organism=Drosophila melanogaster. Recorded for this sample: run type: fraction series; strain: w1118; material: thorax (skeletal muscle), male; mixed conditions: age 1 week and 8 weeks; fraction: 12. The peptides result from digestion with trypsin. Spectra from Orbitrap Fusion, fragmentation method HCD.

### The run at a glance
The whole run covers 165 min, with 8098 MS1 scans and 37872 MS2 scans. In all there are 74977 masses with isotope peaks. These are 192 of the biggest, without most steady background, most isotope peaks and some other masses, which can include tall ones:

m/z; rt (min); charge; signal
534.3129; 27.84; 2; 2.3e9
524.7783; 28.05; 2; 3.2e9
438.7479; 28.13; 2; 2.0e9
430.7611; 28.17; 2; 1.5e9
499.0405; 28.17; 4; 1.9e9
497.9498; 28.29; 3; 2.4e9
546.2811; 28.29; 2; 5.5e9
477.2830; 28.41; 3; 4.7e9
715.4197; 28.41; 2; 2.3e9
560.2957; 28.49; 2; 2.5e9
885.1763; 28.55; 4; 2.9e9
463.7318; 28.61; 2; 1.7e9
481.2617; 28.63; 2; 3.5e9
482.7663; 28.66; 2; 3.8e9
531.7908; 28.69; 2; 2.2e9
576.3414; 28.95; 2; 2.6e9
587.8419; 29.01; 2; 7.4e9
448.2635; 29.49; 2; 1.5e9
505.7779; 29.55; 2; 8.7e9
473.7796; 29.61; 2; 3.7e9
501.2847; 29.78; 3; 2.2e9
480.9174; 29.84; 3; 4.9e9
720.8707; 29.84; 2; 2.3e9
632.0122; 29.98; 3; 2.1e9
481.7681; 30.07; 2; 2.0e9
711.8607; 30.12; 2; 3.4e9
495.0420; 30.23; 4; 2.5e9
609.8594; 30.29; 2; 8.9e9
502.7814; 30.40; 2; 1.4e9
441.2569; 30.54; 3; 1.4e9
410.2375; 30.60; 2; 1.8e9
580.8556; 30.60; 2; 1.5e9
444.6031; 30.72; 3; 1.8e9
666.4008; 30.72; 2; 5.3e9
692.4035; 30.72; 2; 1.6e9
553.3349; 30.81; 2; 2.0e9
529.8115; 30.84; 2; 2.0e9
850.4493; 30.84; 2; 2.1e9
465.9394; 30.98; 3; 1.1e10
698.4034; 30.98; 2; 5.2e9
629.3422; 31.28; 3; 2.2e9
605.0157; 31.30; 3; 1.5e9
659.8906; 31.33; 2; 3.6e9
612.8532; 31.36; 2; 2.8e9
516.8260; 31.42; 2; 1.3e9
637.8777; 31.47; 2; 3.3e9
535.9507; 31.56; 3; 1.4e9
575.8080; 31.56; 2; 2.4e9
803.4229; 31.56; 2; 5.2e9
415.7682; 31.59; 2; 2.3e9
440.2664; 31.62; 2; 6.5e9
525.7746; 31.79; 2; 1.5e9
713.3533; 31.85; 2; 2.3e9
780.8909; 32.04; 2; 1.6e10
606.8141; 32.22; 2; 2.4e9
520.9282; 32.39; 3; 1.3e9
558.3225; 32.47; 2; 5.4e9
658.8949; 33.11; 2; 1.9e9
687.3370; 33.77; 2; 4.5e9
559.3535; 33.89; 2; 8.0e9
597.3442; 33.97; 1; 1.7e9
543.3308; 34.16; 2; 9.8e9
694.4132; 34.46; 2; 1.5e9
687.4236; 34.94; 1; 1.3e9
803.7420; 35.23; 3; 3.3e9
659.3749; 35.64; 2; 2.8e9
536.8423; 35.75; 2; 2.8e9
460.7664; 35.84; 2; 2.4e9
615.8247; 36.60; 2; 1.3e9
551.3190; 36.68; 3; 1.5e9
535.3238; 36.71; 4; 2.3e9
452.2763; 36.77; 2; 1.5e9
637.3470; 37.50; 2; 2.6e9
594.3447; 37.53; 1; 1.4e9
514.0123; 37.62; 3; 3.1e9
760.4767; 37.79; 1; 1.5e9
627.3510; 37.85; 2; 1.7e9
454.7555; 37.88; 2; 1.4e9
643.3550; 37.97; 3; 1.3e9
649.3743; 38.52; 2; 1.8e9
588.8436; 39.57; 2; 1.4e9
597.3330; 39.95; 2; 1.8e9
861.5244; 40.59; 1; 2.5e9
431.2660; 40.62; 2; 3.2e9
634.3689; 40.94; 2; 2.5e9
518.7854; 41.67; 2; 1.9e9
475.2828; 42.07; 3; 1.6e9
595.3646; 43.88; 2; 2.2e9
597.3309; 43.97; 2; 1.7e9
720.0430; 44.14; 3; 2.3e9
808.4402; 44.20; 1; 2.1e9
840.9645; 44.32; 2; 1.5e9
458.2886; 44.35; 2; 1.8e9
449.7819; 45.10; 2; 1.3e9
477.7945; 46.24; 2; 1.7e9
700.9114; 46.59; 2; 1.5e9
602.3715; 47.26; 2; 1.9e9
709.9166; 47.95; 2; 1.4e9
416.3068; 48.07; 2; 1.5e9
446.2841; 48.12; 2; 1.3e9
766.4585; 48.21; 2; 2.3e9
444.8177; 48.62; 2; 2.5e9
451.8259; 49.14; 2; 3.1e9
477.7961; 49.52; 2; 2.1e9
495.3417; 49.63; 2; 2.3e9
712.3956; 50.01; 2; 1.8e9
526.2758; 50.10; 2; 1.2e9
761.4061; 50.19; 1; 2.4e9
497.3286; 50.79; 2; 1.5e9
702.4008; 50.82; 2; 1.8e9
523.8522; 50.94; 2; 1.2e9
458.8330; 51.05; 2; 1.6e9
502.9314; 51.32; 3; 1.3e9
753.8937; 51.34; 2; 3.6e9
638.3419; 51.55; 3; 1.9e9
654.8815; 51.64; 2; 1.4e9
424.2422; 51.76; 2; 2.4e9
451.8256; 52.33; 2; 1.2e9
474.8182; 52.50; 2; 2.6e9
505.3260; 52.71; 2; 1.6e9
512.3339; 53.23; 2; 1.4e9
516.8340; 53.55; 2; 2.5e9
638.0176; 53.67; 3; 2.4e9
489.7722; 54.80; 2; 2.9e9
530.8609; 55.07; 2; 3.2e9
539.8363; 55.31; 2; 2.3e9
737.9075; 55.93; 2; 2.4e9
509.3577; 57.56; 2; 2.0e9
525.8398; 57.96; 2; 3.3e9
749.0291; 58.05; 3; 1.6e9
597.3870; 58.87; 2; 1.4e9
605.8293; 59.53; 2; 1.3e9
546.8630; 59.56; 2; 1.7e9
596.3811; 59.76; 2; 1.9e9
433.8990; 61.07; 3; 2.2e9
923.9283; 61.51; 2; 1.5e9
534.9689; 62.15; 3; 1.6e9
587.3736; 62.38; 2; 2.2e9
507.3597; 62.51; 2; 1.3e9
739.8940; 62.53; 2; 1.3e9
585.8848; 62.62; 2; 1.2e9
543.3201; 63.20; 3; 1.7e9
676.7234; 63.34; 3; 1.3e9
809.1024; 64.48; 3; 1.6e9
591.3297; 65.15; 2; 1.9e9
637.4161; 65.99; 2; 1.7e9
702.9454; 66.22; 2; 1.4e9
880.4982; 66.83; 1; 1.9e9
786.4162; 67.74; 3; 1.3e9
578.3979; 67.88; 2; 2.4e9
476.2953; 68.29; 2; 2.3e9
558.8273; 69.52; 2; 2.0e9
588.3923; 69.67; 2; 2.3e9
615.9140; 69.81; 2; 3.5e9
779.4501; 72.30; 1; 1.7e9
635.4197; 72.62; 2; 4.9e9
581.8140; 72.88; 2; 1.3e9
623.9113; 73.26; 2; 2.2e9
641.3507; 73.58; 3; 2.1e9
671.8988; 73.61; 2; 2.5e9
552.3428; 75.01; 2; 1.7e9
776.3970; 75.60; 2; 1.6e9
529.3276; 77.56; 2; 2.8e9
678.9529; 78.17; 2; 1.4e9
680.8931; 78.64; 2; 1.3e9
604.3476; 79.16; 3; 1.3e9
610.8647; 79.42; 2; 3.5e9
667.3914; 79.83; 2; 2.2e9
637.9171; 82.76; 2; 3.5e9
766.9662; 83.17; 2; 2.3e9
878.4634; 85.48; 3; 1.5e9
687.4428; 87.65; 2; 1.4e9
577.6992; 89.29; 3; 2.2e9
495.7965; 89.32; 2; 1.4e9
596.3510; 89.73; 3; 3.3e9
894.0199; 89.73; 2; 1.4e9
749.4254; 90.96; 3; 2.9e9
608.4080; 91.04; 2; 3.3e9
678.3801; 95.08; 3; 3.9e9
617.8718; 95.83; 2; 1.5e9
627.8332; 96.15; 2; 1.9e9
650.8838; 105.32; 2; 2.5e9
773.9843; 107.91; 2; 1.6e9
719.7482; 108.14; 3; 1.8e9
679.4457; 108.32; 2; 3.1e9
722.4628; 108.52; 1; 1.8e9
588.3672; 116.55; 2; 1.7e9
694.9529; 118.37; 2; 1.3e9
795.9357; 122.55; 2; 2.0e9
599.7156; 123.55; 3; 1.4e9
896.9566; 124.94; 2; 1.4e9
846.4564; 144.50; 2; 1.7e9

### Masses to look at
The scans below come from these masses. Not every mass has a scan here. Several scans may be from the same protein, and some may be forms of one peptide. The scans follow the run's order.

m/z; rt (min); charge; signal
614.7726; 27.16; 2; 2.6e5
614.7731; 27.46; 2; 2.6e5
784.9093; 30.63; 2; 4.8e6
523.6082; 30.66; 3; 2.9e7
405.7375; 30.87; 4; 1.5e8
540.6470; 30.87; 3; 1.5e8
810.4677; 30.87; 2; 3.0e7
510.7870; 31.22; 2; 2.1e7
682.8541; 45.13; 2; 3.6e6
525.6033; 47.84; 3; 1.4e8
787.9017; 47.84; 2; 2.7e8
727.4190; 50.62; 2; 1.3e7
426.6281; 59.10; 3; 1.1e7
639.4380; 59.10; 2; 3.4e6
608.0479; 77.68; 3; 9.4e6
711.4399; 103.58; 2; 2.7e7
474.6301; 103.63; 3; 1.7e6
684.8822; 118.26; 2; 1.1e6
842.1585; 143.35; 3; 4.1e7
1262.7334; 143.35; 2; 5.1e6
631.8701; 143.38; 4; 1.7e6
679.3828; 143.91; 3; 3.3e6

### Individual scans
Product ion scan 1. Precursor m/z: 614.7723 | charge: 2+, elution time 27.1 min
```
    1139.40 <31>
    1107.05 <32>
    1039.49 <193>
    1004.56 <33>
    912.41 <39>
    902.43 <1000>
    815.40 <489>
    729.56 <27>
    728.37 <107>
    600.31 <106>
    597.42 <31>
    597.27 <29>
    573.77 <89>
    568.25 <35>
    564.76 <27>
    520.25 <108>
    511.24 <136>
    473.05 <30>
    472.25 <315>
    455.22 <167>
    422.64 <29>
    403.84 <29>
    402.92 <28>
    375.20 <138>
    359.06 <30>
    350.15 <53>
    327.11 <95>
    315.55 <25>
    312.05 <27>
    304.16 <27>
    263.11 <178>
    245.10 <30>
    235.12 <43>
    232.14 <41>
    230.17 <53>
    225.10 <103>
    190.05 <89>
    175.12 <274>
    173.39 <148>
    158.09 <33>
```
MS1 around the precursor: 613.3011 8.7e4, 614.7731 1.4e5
Fragment ions:
y1+: 175.12
y2+: 304.16
y3+: 375.20
y4+: 472.25
y5+: 600.31
y6+: 728.37
y7+: 815.40
y8+: 902.43
y9+: 1039.49
y9++: 520.25
b1+: 190.05
b2+: 327.11
y1-NH3+: 158.09
y4-NH3+: 455.22
y9-H2O++: 511.24
b2-CH4SO+: 263.11
b3-CH4SO+: 350.15
HS internal: 225.10
Sequence: [Acetyl]-M[Oxidation]HSSQQPAER
Assignment confidence: 99%
From: Bloated, isoform D (blo, B7YZT7)

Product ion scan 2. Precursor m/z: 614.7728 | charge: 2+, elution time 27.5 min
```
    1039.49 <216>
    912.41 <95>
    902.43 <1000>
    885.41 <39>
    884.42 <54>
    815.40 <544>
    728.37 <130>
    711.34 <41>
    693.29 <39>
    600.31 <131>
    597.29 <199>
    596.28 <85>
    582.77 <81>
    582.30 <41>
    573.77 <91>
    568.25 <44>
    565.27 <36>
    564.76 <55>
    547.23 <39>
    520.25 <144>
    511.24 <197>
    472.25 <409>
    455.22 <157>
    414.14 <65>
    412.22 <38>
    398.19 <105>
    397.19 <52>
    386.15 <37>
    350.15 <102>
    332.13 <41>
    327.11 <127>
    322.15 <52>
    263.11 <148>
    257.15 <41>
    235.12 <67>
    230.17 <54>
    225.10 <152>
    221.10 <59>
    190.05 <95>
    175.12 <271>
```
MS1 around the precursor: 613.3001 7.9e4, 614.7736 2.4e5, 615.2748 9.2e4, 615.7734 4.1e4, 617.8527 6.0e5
The same precursor as scan 1 and at about the same time. Shared peaks include that scan's y1+, y4+, y5+, y6+, y7+, y8+, y9+ and y9++.
Fragment ions:
y1+: 175.12
y4+: 472.25
y5+: 600.31
y6+: 728.37
y7+: 815.40
y8+: 902.43
y9+: 1039.49
y9++: 520.25
b1+: 190.05
b2+: 327.11
b3+: 414.14
y4-NH3+: 455.22
y5-H2O+: 582.30
y6-NH3+: 711.34
y8-H2O+: 884.42
y8-NH3+: 885.41
y9-H2O++: 511.24
b2-CH4SO+: 263.11
b3-CH4SO+: 350.15
b6-CH4SO+: 693.29
a3+: 386.15
precursor-CH4SO++: 582.77
HS internal: 225.10
Sequence: [Acetyl]-M[Oxidation]HSSQQPAER
Assignment confidence: 99%
From: Bloated, isoform D (blo, B7YZT7)

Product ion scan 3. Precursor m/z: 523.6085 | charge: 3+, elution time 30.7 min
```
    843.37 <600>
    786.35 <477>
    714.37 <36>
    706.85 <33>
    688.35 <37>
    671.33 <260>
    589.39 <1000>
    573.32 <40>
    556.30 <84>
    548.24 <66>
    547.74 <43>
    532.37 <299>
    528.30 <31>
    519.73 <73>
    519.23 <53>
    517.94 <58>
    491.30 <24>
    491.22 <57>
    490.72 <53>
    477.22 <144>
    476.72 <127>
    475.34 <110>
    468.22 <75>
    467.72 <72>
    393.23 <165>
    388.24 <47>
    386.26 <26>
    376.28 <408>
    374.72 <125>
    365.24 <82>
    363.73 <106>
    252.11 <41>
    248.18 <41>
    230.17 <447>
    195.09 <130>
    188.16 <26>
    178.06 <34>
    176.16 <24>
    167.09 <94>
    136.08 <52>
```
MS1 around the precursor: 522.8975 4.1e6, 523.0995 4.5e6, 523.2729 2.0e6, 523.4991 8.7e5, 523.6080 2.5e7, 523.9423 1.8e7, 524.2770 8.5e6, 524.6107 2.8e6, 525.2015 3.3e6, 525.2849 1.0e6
Fragment ions:
y1+: 376.28
y2+: 475.34
y3+: 532.37
y4+: 589.39
y5++: 363.73
b1+: 393.23
b2+: 556.30
b3+: 671.33
b4+: 786.35
b5+: 843.37
b6++: 490.72
b7++: 519.23
b8++: 547.74
a1+: 365.24
a2+: 528.30
GH-CO internal: 167.09
GH internal: 195.09
GHG internal: 252.11
Imm-Y: 136.08
tag ion: 230.17
b6++ M+1: 491.22
Sequence: [TMT6plex]-YYDDGHGGVK[TMT6plex]
Assignment confidence: 99%
From: Bloated, isoform D (blo, B7YZT7)

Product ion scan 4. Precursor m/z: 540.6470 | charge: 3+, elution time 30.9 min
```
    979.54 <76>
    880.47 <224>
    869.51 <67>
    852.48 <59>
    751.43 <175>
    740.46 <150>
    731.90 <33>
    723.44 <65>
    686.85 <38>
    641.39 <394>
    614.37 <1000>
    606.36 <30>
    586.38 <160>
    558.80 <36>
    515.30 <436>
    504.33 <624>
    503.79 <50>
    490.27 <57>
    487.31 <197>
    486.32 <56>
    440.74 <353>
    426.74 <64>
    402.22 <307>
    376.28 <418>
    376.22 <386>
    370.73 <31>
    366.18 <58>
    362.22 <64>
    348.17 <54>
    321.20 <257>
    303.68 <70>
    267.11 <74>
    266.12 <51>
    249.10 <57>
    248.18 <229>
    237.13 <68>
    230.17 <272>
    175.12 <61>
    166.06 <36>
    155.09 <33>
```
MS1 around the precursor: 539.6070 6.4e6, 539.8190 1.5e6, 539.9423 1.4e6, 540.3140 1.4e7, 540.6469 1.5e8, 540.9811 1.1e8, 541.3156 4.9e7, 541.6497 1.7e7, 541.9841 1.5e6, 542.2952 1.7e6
Fragment ions:
y1+: 376.28
y2+: 504.33
y3+: 641.39
y3++: 321.20
y4+: 740.46
y4++: 370.73
y5+: 869.51
y6++: 503.79
b2+: 402.22
b3+: 515.30
b4+: 614.37
b5+: 751.43
b5++: 376.22
b6+: 880.47
b6++: 440.74
b7+: 979.54
b7++: 490.27
b8++: 558.80
y2-H2O+: 486.32
y4-NH3+: 723.44
y4-NH3++: 362.22
y5-NH3+: 852.48
y5-NH3++: 426.74
a3+: 487.31
a4+: 586.38
VH internal: 237.13
HE-H2O internal: 249.10
HQ internal: 266.12
HE internal: 267.11
VHE-H2O internal: 348.17
VHE internal: 366.18
tag ion: 230.17
Sequence: [TMT6plex]-GDLVHEVHQK[TMT6plex]
Assignment confidence: 99%
From: Alpha-mannosidase (LManII, Q8IPB7)

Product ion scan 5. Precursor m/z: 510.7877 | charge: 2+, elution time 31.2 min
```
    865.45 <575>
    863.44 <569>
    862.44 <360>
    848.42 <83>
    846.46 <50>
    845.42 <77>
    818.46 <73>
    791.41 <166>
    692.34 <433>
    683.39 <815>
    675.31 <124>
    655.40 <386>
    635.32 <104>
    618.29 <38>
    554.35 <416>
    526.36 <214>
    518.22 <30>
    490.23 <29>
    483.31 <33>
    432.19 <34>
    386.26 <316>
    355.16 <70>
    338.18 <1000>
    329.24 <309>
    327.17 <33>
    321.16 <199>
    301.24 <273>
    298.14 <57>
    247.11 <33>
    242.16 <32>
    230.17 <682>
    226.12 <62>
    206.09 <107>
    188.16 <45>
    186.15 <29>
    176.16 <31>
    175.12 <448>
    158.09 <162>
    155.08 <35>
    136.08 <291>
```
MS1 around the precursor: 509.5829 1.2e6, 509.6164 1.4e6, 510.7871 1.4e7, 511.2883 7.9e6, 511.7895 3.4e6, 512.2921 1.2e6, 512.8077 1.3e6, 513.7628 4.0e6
Fragment ions:
y1+: 175.12
y2+: 338.18
y5+: 635.32
y6+: 692.34
b1+: 329.24
b2+: 386.26
b3+: 483.31
b4+: 554.35
b5+: 683.39
b6+: 846.46
y1-NH3+: 158.09
y2-NH3+: 321.16
y5-NH3+: 618.29
y6-NH3+: 675.31
a1+: 301.24
a4+: 526.36
a5+: 655.40
a6+: 818.46
GP internal: 155.08
GPA internal: 226.12
PAE internal: 298.14
GPAE internal: 355.16
Imm-Y: 136.08
tag ion: 230.17
Sequence: [TMT6plex]-VGPAEYR
Assignment confidence: 99%
From: Probable aminoacyl tRNA synthase complex-interacting multifunctional protein 2 (AIMP2, Q9VUR3)

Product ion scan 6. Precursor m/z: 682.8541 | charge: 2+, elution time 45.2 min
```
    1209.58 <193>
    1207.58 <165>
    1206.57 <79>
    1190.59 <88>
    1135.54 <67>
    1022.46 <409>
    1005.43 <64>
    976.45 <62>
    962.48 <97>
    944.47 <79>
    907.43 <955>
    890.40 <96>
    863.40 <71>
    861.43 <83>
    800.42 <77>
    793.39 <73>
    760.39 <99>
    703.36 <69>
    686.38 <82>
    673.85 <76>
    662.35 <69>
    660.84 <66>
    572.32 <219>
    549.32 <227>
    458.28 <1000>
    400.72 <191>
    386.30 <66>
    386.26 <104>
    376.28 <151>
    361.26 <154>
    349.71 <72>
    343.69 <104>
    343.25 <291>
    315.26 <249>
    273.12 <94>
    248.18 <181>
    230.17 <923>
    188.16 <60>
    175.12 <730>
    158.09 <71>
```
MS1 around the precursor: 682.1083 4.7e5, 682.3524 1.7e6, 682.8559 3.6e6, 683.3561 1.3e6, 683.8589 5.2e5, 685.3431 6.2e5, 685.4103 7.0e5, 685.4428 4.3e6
Fragment ions:
y1+: 175.12
y6+: 662.35
y7+: 793.39
y8+: 907.43
y9+: 1022.46
b1+: 343.25
b2+: 458.28
b3+: 572.32
b4+: 703.36
b5+: 760.39
b6+: 861.43
b7+: 962.48
b9+: 1190.59
y1-NH3+: 158.09
y2-NH3+: 273.12
y8-NH3+: 890.40
y9-NH3+: 1005.43
b7-H2O+: 944.47
a1+: 315.26
precursor-H2O++: 673.85
tag ion: 230.17
Sequence: [TMT6plex]-LDNMGTTIDR
Assignment confidence: 99%
From: Presequence protease, mitochondrial (CG3107, Q9V9E3)

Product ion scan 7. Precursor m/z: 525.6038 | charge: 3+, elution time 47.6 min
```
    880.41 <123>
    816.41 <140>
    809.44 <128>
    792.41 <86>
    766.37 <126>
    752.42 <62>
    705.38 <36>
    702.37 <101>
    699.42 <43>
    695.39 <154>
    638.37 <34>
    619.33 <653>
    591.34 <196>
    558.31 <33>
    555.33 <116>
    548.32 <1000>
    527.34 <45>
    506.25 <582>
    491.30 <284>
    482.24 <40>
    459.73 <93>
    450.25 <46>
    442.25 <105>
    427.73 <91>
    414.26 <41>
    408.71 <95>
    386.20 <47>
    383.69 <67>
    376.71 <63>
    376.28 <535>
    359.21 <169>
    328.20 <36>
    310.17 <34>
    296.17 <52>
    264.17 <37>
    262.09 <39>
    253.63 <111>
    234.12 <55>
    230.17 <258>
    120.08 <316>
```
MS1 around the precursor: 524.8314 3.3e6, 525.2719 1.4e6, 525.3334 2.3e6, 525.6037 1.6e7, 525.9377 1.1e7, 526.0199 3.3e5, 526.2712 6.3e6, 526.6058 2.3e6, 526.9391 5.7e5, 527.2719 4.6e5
Fragment ions:
y1+: 376.28
y2+: 491.30
y3+: 548.32
y4+: 695.39
y5+: 809.44
b1+: 359.21
b2+: 506.25
b3+: 619.33
b4+: 766.37
b5+: 880.41
y5-NH3+: 792.41
b2-CH4SO+: 442.25
b3-CH4SO+: 555.33
b4-CH4SO+: 702.37
b5-CH4SO+: 816.41
a3+: 591.34
M[Oxidation]N internal: 262.09
Imm-F: 120.08
tag ion: 230.17
Sequence: [TMT6plex]-EM[Oxidation]LM[Oxidation]NFGDK[TMT6plex]
Assignment confidence: 99%
From: Myosin regulatory light chain 2 (Mlc2, P18432)

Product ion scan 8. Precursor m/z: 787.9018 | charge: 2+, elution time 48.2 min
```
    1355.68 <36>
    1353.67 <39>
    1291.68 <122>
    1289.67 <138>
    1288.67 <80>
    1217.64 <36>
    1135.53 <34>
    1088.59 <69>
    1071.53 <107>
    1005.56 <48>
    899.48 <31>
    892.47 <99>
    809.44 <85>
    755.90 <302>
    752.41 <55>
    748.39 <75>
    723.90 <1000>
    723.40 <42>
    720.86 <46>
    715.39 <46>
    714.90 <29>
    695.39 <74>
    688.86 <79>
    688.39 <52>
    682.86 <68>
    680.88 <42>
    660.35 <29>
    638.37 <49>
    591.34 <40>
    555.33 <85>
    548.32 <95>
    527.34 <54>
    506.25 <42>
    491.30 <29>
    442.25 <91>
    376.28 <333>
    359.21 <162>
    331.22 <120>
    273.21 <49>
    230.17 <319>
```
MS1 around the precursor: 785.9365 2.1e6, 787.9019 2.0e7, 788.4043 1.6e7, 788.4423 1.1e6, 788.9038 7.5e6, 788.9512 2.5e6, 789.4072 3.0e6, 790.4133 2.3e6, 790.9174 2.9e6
Same neutral mass as scan 7, in a different charge state. The peaks in common include scan 7's b1+, b2+, y1+, y2+, y3+, y4+ and y5+.
Fragment ions:
y1+: 376.28
y2+: 491.30
y3+: 548.32
y4+: 695.39
y5+: 809.44
b1+: 359.21
b2+: 506.25
y6-CH4SO+: 892.47
y7-CH4SO+: 1005.56
b2-CH4SO+: 442.25
b3-CH4SO+: 555.33
b8-CH4SO+: 1135.53
a1+: 331.22
a3+: 591.34
precursor-CH4SO++: 755.90
tag ion: 230.17
Sequence: [TMT6plex]-EM[Oxidation]LM[Oxidation]NFGDK[TMT6plex]
Assignment confidence: 99%
From: Myosin regulatory light chain 2 (Mlc2, P18432)

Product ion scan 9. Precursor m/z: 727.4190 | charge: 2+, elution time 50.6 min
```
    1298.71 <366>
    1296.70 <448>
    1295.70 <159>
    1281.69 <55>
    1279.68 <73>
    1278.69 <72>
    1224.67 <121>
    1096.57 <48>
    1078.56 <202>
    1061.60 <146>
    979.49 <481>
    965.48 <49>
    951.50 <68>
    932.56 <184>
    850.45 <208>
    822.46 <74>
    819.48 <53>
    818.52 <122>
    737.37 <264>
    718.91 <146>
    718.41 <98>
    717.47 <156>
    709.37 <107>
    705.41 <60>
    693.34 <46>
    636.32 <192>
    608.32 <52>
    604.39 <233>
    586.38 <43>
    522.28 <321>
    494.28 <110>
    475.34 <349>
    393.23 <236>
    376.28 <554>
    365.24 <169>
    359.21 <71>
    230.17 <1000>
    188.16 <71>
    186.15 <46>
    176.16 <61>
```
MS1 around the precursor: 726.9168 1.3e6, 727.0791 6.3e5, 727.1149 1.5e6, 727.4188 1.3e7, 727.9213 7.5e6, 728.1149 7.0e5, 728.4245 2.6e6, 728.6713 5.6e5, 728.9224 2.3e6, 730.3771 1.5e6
Fragment ions:
y1+: 376.28
y2+: 475.34
y3+: 604.39
y4+: 717.47
y5+: 818.52
y6+: 932.56
y7+: 1061.60
b1+: 393.23
b2+: 522.28
b3+: 636.32
b4+: 737.37
b5+: 850.45
b6+: 979.49
b7+: 1078.56
y3-H2O+: 586.38
a1+: 365.24
a2+: 494.28
a3+: 608.32
a4+: 709.37
a5+: 822.46
a6+: 951.50
precursor-H2O++: 718.41
precursor-NH3++: 718.91
tag ion: 230.17
Sequence: [TMT6plex]-YENTLEVK[TMT6plex]
Assignment confidence: 99%
From: LD36653p (ima, Q7K4J7)

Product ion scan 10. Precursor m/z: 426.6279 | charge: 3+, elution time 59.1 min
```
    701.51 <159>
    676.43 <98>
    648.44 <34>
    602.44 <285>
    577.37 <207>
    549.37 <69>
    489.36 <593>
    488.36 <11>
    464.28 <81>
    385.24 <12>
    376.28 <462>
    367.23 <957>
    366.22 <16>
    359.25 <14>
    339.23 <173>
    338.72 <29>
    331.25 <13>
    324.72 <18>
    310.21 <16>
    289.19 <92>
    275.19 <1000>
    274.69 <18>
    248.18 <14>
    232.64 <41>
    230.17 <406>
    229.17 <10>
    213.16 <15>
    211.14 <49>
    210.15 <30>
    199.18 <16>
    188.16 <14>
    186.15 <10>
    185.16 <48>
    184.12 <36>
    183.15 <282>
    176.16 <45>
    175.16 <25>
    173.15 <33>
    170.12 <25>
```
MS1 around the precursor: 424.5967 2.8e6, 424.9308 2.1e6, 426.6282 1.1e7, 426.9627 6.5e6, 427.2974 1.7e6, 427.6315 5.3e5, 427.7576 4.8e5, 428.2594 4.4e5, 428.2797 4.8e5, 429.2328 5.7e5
Fragment ions:
y1+: 376.28
y2+: 489.36
y3+: 602.44
y4+: 701.51
b1+: 367.23
b1++: 184.12
b2+: 464.28
b2++: 232.64
b3+: 577.37
b3++: 289.19
b4+: 676.43
b4++: 338.72
y1-NH3+: 359.25
a1+: 339.23
a3+: 549.37
a4+: 648.44
PI-CO internal: 183.15
IV-CO internal: 185.16
PI internal: 211.14
IV internal: 213.16
PIV internal: 310.21
tag ion: 230.17
Sequence: [TMT6plex]-HPIVILK[TMT6plex]
Assignment confidence: 99%
From: BTB-protein-VII, isoform G (BtbVII, B7Z045)

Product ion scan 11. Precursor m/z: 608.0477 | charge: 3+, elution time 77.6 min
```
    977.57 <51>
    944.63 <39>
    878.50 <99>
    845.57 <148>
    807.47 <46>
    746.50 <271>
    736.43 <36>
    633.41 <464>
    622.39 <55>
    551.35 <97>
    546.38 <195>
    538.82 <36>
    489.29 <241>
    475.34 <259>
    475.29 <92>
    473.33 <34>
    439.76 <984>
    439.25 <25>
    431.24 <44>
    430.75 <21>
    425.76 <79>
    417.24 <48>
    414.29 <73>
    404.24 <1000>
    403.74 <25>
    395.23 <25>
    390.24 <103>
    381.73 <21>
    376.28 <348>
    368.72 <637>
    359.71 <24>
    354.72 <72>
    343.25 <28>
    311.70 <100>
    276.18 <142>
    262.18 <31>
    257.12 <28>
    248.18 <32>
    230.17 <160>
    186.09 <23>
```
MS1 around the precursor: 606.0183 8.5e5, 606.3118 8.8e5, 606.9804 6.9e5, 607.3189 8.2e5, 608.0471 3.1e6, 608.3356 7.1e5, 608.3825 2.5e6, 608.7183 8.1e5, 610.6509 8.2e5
Fragment ions:
y1+: 376.28
y2+: 475.34
y3+: 546.38
y4+: 633.41
y5+: 746.50
y6+: 845.57
y7+: 944.63
b1+: 343.25
b2+: 414.29
b3+: 551.35
b3++: 276.18
b4+: 622.39
b4++: 311.70
b5+: 736.43
b5++: 368.72
b6+: 807.47
b6++: 404.24
b7+: 878.50
b7++: 439.76
b8+: 977.57
b8++: 489.29
b9++: 538.82
b5-H2O++: 359.71
b6-H2O++: 395.23
b7-H2O++: 430.75
b7-NH3++: 431.24
AN internal: 186.09
ANA internal: 257.12
tag ion: 230.17
Sequence: [TMT6plex]-LAHANAAVVLSAVK[TMT6plex]
Assignment confidence: 99%
From: AP complex subunit beta (AP-1-2beta, Q24253)

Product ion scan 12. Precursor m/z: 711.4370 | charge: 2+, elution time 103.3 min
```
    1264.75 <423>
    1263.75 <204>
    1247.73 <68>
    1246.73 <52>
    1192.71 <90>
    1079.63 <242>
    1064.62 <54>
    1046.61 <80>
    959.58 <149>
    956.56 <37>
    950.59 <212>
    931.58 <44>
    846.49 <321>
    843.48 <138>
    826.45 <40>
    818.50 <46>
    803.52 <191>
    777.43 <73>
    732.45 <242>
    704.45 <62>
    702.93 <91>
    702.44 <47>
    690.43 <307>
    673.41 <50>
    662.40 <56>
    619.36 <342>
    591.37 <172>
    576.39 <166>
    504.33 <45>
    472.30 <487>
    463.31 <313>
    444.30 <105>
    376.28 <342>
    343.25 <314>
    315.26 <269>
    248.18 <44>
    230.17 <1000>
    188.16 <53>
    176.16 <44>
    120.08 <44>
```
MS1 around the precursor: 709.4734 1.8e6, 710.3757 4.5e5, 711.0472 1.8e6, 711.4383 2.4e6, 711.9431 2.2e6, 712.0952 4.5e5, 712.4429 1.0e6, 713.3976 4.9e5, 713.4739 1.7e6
Fragment ions:
y1+: 376.28
y2+: 463.31
y3+: 576.39
y4+: 690.43
y5+: 803.52
y6+: 950.59
y7+: 1079.63
b1+: 343.25
b2+: 472.30
b3+: 619.36
b4+: 732.45
b5+: 846.49
b6+: 959.58
b7+: 1046.61
y4-NH3+: 673.41
a1+: 315.26
a2+: 444.30
a3+: 591.37
a4+: 704.45
a5+: 818.50
a6+: 931.58
precursor-H2O++: 702.44
precursor-NH3++: 702.93
Imm-F: 120.08
tag ion: 230.17
Sequence: [TMT6plex]-IEFLNLSK[TMT6plex]
Assignment confidence: 90%
From: MIP04546p (CG12214-RB, C6SUV9)

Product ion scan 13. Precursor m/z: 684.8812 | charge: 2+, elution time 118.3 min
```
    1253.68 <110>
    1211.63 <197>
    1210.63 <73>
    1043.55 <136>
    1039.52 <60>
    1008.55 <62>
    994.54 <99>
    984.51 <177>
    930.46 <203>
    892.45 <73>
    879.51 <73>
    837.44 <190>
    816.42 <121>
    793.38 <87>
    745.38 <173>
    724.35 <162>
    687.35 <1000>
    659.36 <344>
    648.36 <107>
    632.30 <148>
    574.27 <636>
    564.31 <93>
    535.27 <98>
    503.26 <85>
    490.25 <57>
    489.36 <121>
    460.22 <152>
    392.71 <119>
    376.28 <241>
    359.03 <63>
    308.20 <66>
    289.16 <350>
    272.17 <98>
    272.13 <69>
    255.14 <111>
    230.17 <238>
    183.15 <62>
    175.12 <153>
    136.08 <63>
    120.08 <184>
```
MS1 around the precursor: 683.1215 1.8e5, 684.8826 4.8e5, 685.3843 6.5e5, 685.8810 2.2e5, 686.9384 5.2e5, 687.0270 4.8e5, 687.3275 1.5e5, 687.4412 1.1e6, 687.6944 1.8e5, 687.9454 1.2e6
Fragment ions:
y1+: 175.12
y2+: 272.17
y7+: 879.51
y8+: 1008.55
b2+: 490.25
b4+: 724.35
b5+: 837.44
b6+: 984.51
y2-NH3+: 255.14
Imm-F: 120.08
tag ion: 230.17
Sequence: [TMT6plex]-MEFSIFIPR
Assignment confidence: 99%
From: MIP04546p (CG12214-RB, C6SUV9)

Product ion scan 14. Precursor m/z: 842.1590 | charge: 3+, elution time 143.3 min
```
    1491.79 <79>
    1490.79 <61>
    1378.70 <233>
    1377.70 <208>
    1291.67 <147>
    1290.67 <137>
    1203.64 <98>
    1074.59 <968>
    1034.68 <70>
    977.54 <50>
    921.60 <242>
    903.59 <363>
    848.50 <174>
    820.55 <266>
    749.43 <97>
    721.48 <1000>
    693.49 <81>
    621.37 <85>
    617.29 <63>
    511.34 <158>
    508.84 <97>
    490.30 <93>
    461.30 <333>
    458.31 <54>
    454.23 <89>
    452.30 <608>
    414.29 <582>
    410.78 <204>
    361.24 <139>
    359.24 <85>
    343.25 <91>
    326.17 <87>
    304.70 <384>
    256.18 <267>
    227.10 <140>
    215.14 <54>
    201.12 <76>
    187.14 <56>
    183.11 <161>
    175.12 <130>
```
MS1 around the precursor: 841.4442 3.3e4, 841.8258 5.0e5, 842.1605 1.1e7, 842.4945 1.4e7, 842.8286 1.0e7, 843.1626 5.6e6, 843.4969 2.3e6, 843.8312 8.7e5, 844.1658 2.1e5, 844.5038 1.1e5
Fragment ions:
y1+: 175.12
y3+: 359.24
y4+: 458.31
y5+: 621.37
y6+: 749.43
y7+: 848.50
y8+: 977.54
y9+: 1074.59
y10+: 1203.64
y11+: 1290.67
y12+: 1377.70
y13+: 1490.79
b1+: 343.25
b2+: 414.29
b3+: 511.34
b5+: 721.48
b6+: 820.55
b7+: 921.60
b8+: 1034.68
b7-H2O+: 903.59
a5+: 693.49
VT-H2O internal: 183.11
TL-CO internal: 187.14
VT internal: 201.12
TL internal: 215.14
EP internal: 227.10
PEV internal: 326.17
PEVQ internal: 454.23
PEVQY internal: 617.29
y11+ M+1: 1291.67
y12+ M+1: 1378.70
y13+ M+1: 1491.79
Sequence: [TMT6plex]-LAPPLVTLLSSEPEVQYVALR
Assignment confidence: 99%
From: AP complex subunit beta (AP-1-2beta, Q24253)

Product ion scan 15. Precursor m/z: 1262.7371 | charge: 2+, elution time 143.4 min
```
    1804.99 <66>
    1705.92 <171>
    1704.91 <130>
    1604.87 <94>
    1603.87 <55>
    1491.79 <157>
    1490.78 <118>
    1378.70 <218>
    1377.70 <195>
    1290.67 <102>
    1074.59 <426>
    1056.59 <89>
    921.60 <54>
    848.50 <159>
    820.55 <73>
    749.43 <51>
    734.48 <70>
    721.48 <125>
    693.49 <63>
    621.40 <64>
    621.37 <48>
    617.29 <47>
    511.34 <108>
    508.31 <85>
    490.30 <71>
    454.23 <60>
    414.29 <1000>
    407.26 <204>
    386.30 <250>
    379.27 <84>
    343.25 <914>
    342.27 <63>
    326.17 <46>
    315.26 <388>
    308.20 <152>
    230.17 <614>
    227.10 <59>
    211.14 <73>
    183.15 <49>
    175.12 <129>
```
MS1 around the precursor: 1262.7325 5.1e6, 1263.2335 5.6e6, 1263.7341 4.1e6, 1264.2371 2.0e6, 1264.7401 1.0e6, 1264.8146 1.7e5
Same neutral mass as scan 14, in a different charge state and at about the same time. Shared peaks include that scan's y1+, y5+, y6+, y7+, y9+, y11+, y12+ and y13+.
Fragment ions:
y1+: 175.12
y5+: 621.37
y6+: 749.43
y7+: 848.50
y9+: 1074.59
y11+: 1290.67
y12+: 1377.70
y13+: 1490.78
y14+: 1603.87
y15+: 1704.91
b1+: 343.25
b2+: 414.29
b3+: 511.34
b5+: 721.48
b6+: 820.55
b7+: 921.60
y9-H2O+: 1056.59
a1+: 315.26
a2+: 386.30
a5+: 693.49
PL-CO internal: 183.15
PL internal: 211.14
EP internal: 227.10
PPL internal: 308.20
PEV internal: 326.17
PPLV internal: 407.26
PEVQ internal: 454.23
PPLVT internal: 508.31
PEVQY internal: 617.29
PPLVTL internal: 621.40
tag ion: 230.17
y12+ M+1: 1378.70
y13+ M+1: 1491.79
y14+ M+1: 1604.87
y15+ M+1: 1705.92
Sequence: [TMT6plex]-LAPPLVTLLSSEPEVQYVALR
Assignment confidence: 99%
From: AP complex subunit beta (AP-1-2beta, Q24253)

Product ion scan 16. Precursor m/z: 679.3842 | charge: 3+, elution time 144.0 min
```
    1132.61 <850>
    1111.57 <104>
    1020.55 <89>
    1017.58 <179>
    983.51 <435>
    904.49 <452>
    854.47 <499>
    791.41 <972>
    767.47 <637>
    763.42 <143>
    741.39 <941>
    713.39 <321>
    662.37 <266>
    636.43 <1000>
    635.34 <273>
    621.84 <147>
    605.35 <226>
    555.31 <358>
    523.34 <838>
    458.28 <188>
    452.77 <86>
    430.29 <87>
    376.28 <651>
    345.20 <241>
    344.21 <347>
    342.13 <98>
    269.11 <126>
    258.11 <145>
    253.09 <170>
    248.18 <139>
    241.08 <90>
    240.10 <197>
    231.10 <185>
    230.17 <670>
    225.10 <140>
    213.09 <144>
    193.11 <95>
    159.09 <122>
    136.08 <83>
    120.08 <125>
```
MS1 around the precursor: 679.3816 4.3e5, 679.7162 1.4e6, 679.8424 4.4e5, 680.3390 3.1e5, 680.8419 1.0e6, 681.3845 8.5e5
Fragment ions:
y1+: 376.28
y2+: 523.34
y3+: 636.43
y4+: 767.47
y5++: 452.77
b1+: 345.20
b2+: 458.28
b3+: 605.35
b4+: 662.37
b5+: 791.41
b6+: 904.49
b7+: 1017.58
b8+: 1132.61
b9++: 635.34
a2+: 430.29
a5+: 763.42
DH-CO internal: 225.10
DH internal: 253.09
HM internal: 269.11
Imm-F: 120.08
tag ion: 230.17
Sequence: [TMT6plex]-DLFGELLDHMLFK[TMT6plex]
Assignment confidence: 99%
From: SD06570p (CG14523, A8WHM2)

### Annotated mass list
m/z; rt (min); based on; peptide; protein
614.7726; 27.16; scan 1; [Acetyl]-M[Oxidation]HSSQQPAER; blo
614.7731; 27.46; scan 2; [Acetyl]-M[Oxidation]HSSQQPAER; blo
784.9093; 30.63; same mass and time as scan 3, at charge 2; [TMT6plex]-YYDDGHGGVK[TMT6plex]; blo
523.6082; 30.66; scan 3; [TMT6plex]-YYDDGHGGVK[TMT6plex]; blo
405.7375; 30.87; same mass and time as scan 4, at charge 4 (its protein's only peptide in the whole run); [TMT6plex]-GDLVHEVHQK[TMT6plex]; LManII (rests on one peptide)
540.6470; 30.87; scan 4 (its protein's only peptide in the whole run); [TMT6plex]-GDLVHEVHQK[TMT6plex]; LManII (rests on one peptide)
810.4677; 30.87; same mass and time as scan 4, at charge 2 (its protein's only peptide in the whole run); [TMT6plex]-GDLVHEVHQK[TMT6plex]; LManII (rests on one peptide)
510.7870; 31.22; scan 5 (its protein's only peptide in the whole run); [TMT6plex]-VGPAEYR; AIMP2 (rests on one peptide)
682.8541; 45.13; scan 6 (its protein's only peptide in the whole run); [TMT6plex]-LDNMGTTIDR; CG3107 (rests on one peptide)
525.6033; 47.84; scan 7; [TMT6plex]-EM[Oxidation]LM[Oxidation]NFGDK[TMT6plex]; Mlc2
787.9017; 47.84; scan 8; [TMT6plex]-EM[Oxidation]LM[Oxidation]NFGDK[TMT6plex]; Mlc2
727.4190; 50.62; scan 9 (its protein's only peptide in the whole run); [TMT6plex]-YENTLEVK[TMT6plex]; ima (rests on one peptide)
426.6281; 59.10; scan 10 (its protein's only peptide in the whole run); [TMT6plex]-HPIVILK[TMT6plex]; BtbVII (rests on one peptide)
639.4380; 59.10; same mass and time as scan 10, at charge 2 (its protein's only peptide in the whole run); [TMT6plex]-HPIVILK[TMT6plex]; BtbVII (rests on one peptide)
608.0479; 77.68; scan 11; [TMT6plex]-LAHANAAVVLSAVK[TMT6plex]; AP-1-2beta
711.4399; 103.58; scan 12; [TMT6plex]-IEFLNLSK[TMT6plex]; MIP04546p (C6SUV9)
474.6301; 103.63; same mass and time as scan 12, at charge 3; [TMT6plex]-IEFLNLSK[TMT6plex]; MIP04546p (C6SUV9)
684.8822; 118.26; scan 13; [TMT6plex]-MEFSIFIPR; MIP04546p (C6SUV9)
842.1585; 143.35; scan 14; [TMT6plex]-LAPPLVTLLSSEPEVQYVALR; AP-1-2beta
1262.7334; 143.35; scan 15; [TMT6plex]-LAPPLVTLLSSEPEVQYVALR; AP-1-2beta
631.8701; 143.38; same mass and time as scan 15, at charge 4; [TMT6plex]-LAPPLVTLLSSEPEVQYVALR; AP-1-2beta
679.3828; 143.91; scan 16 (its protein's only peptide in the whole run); [TMT6plex]-DLFGELLDHMLFK[TMT6plex]; SD06570p (A8WHM2) (rests on one peptide)

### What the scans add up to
- Scans 1, 2 and 3: 2 peptides of Bloated, isoform D (blo, B7YZT7). These scans cover residues 285-294 and 533-542 of its 1269 residues.
- Scans 11, 14 and 15: 2 peptides of AP complex subunit beta (AP-1-2beta, Q24253). These scans cover residues 249-262 and 285-305 of its 921 residues.
- Scans 12 and 13: 2 peptides of MIP04546p (CG12214-RB, C6SUV9). These scans cover residues 45-53 and 113-120 of its 459 residues.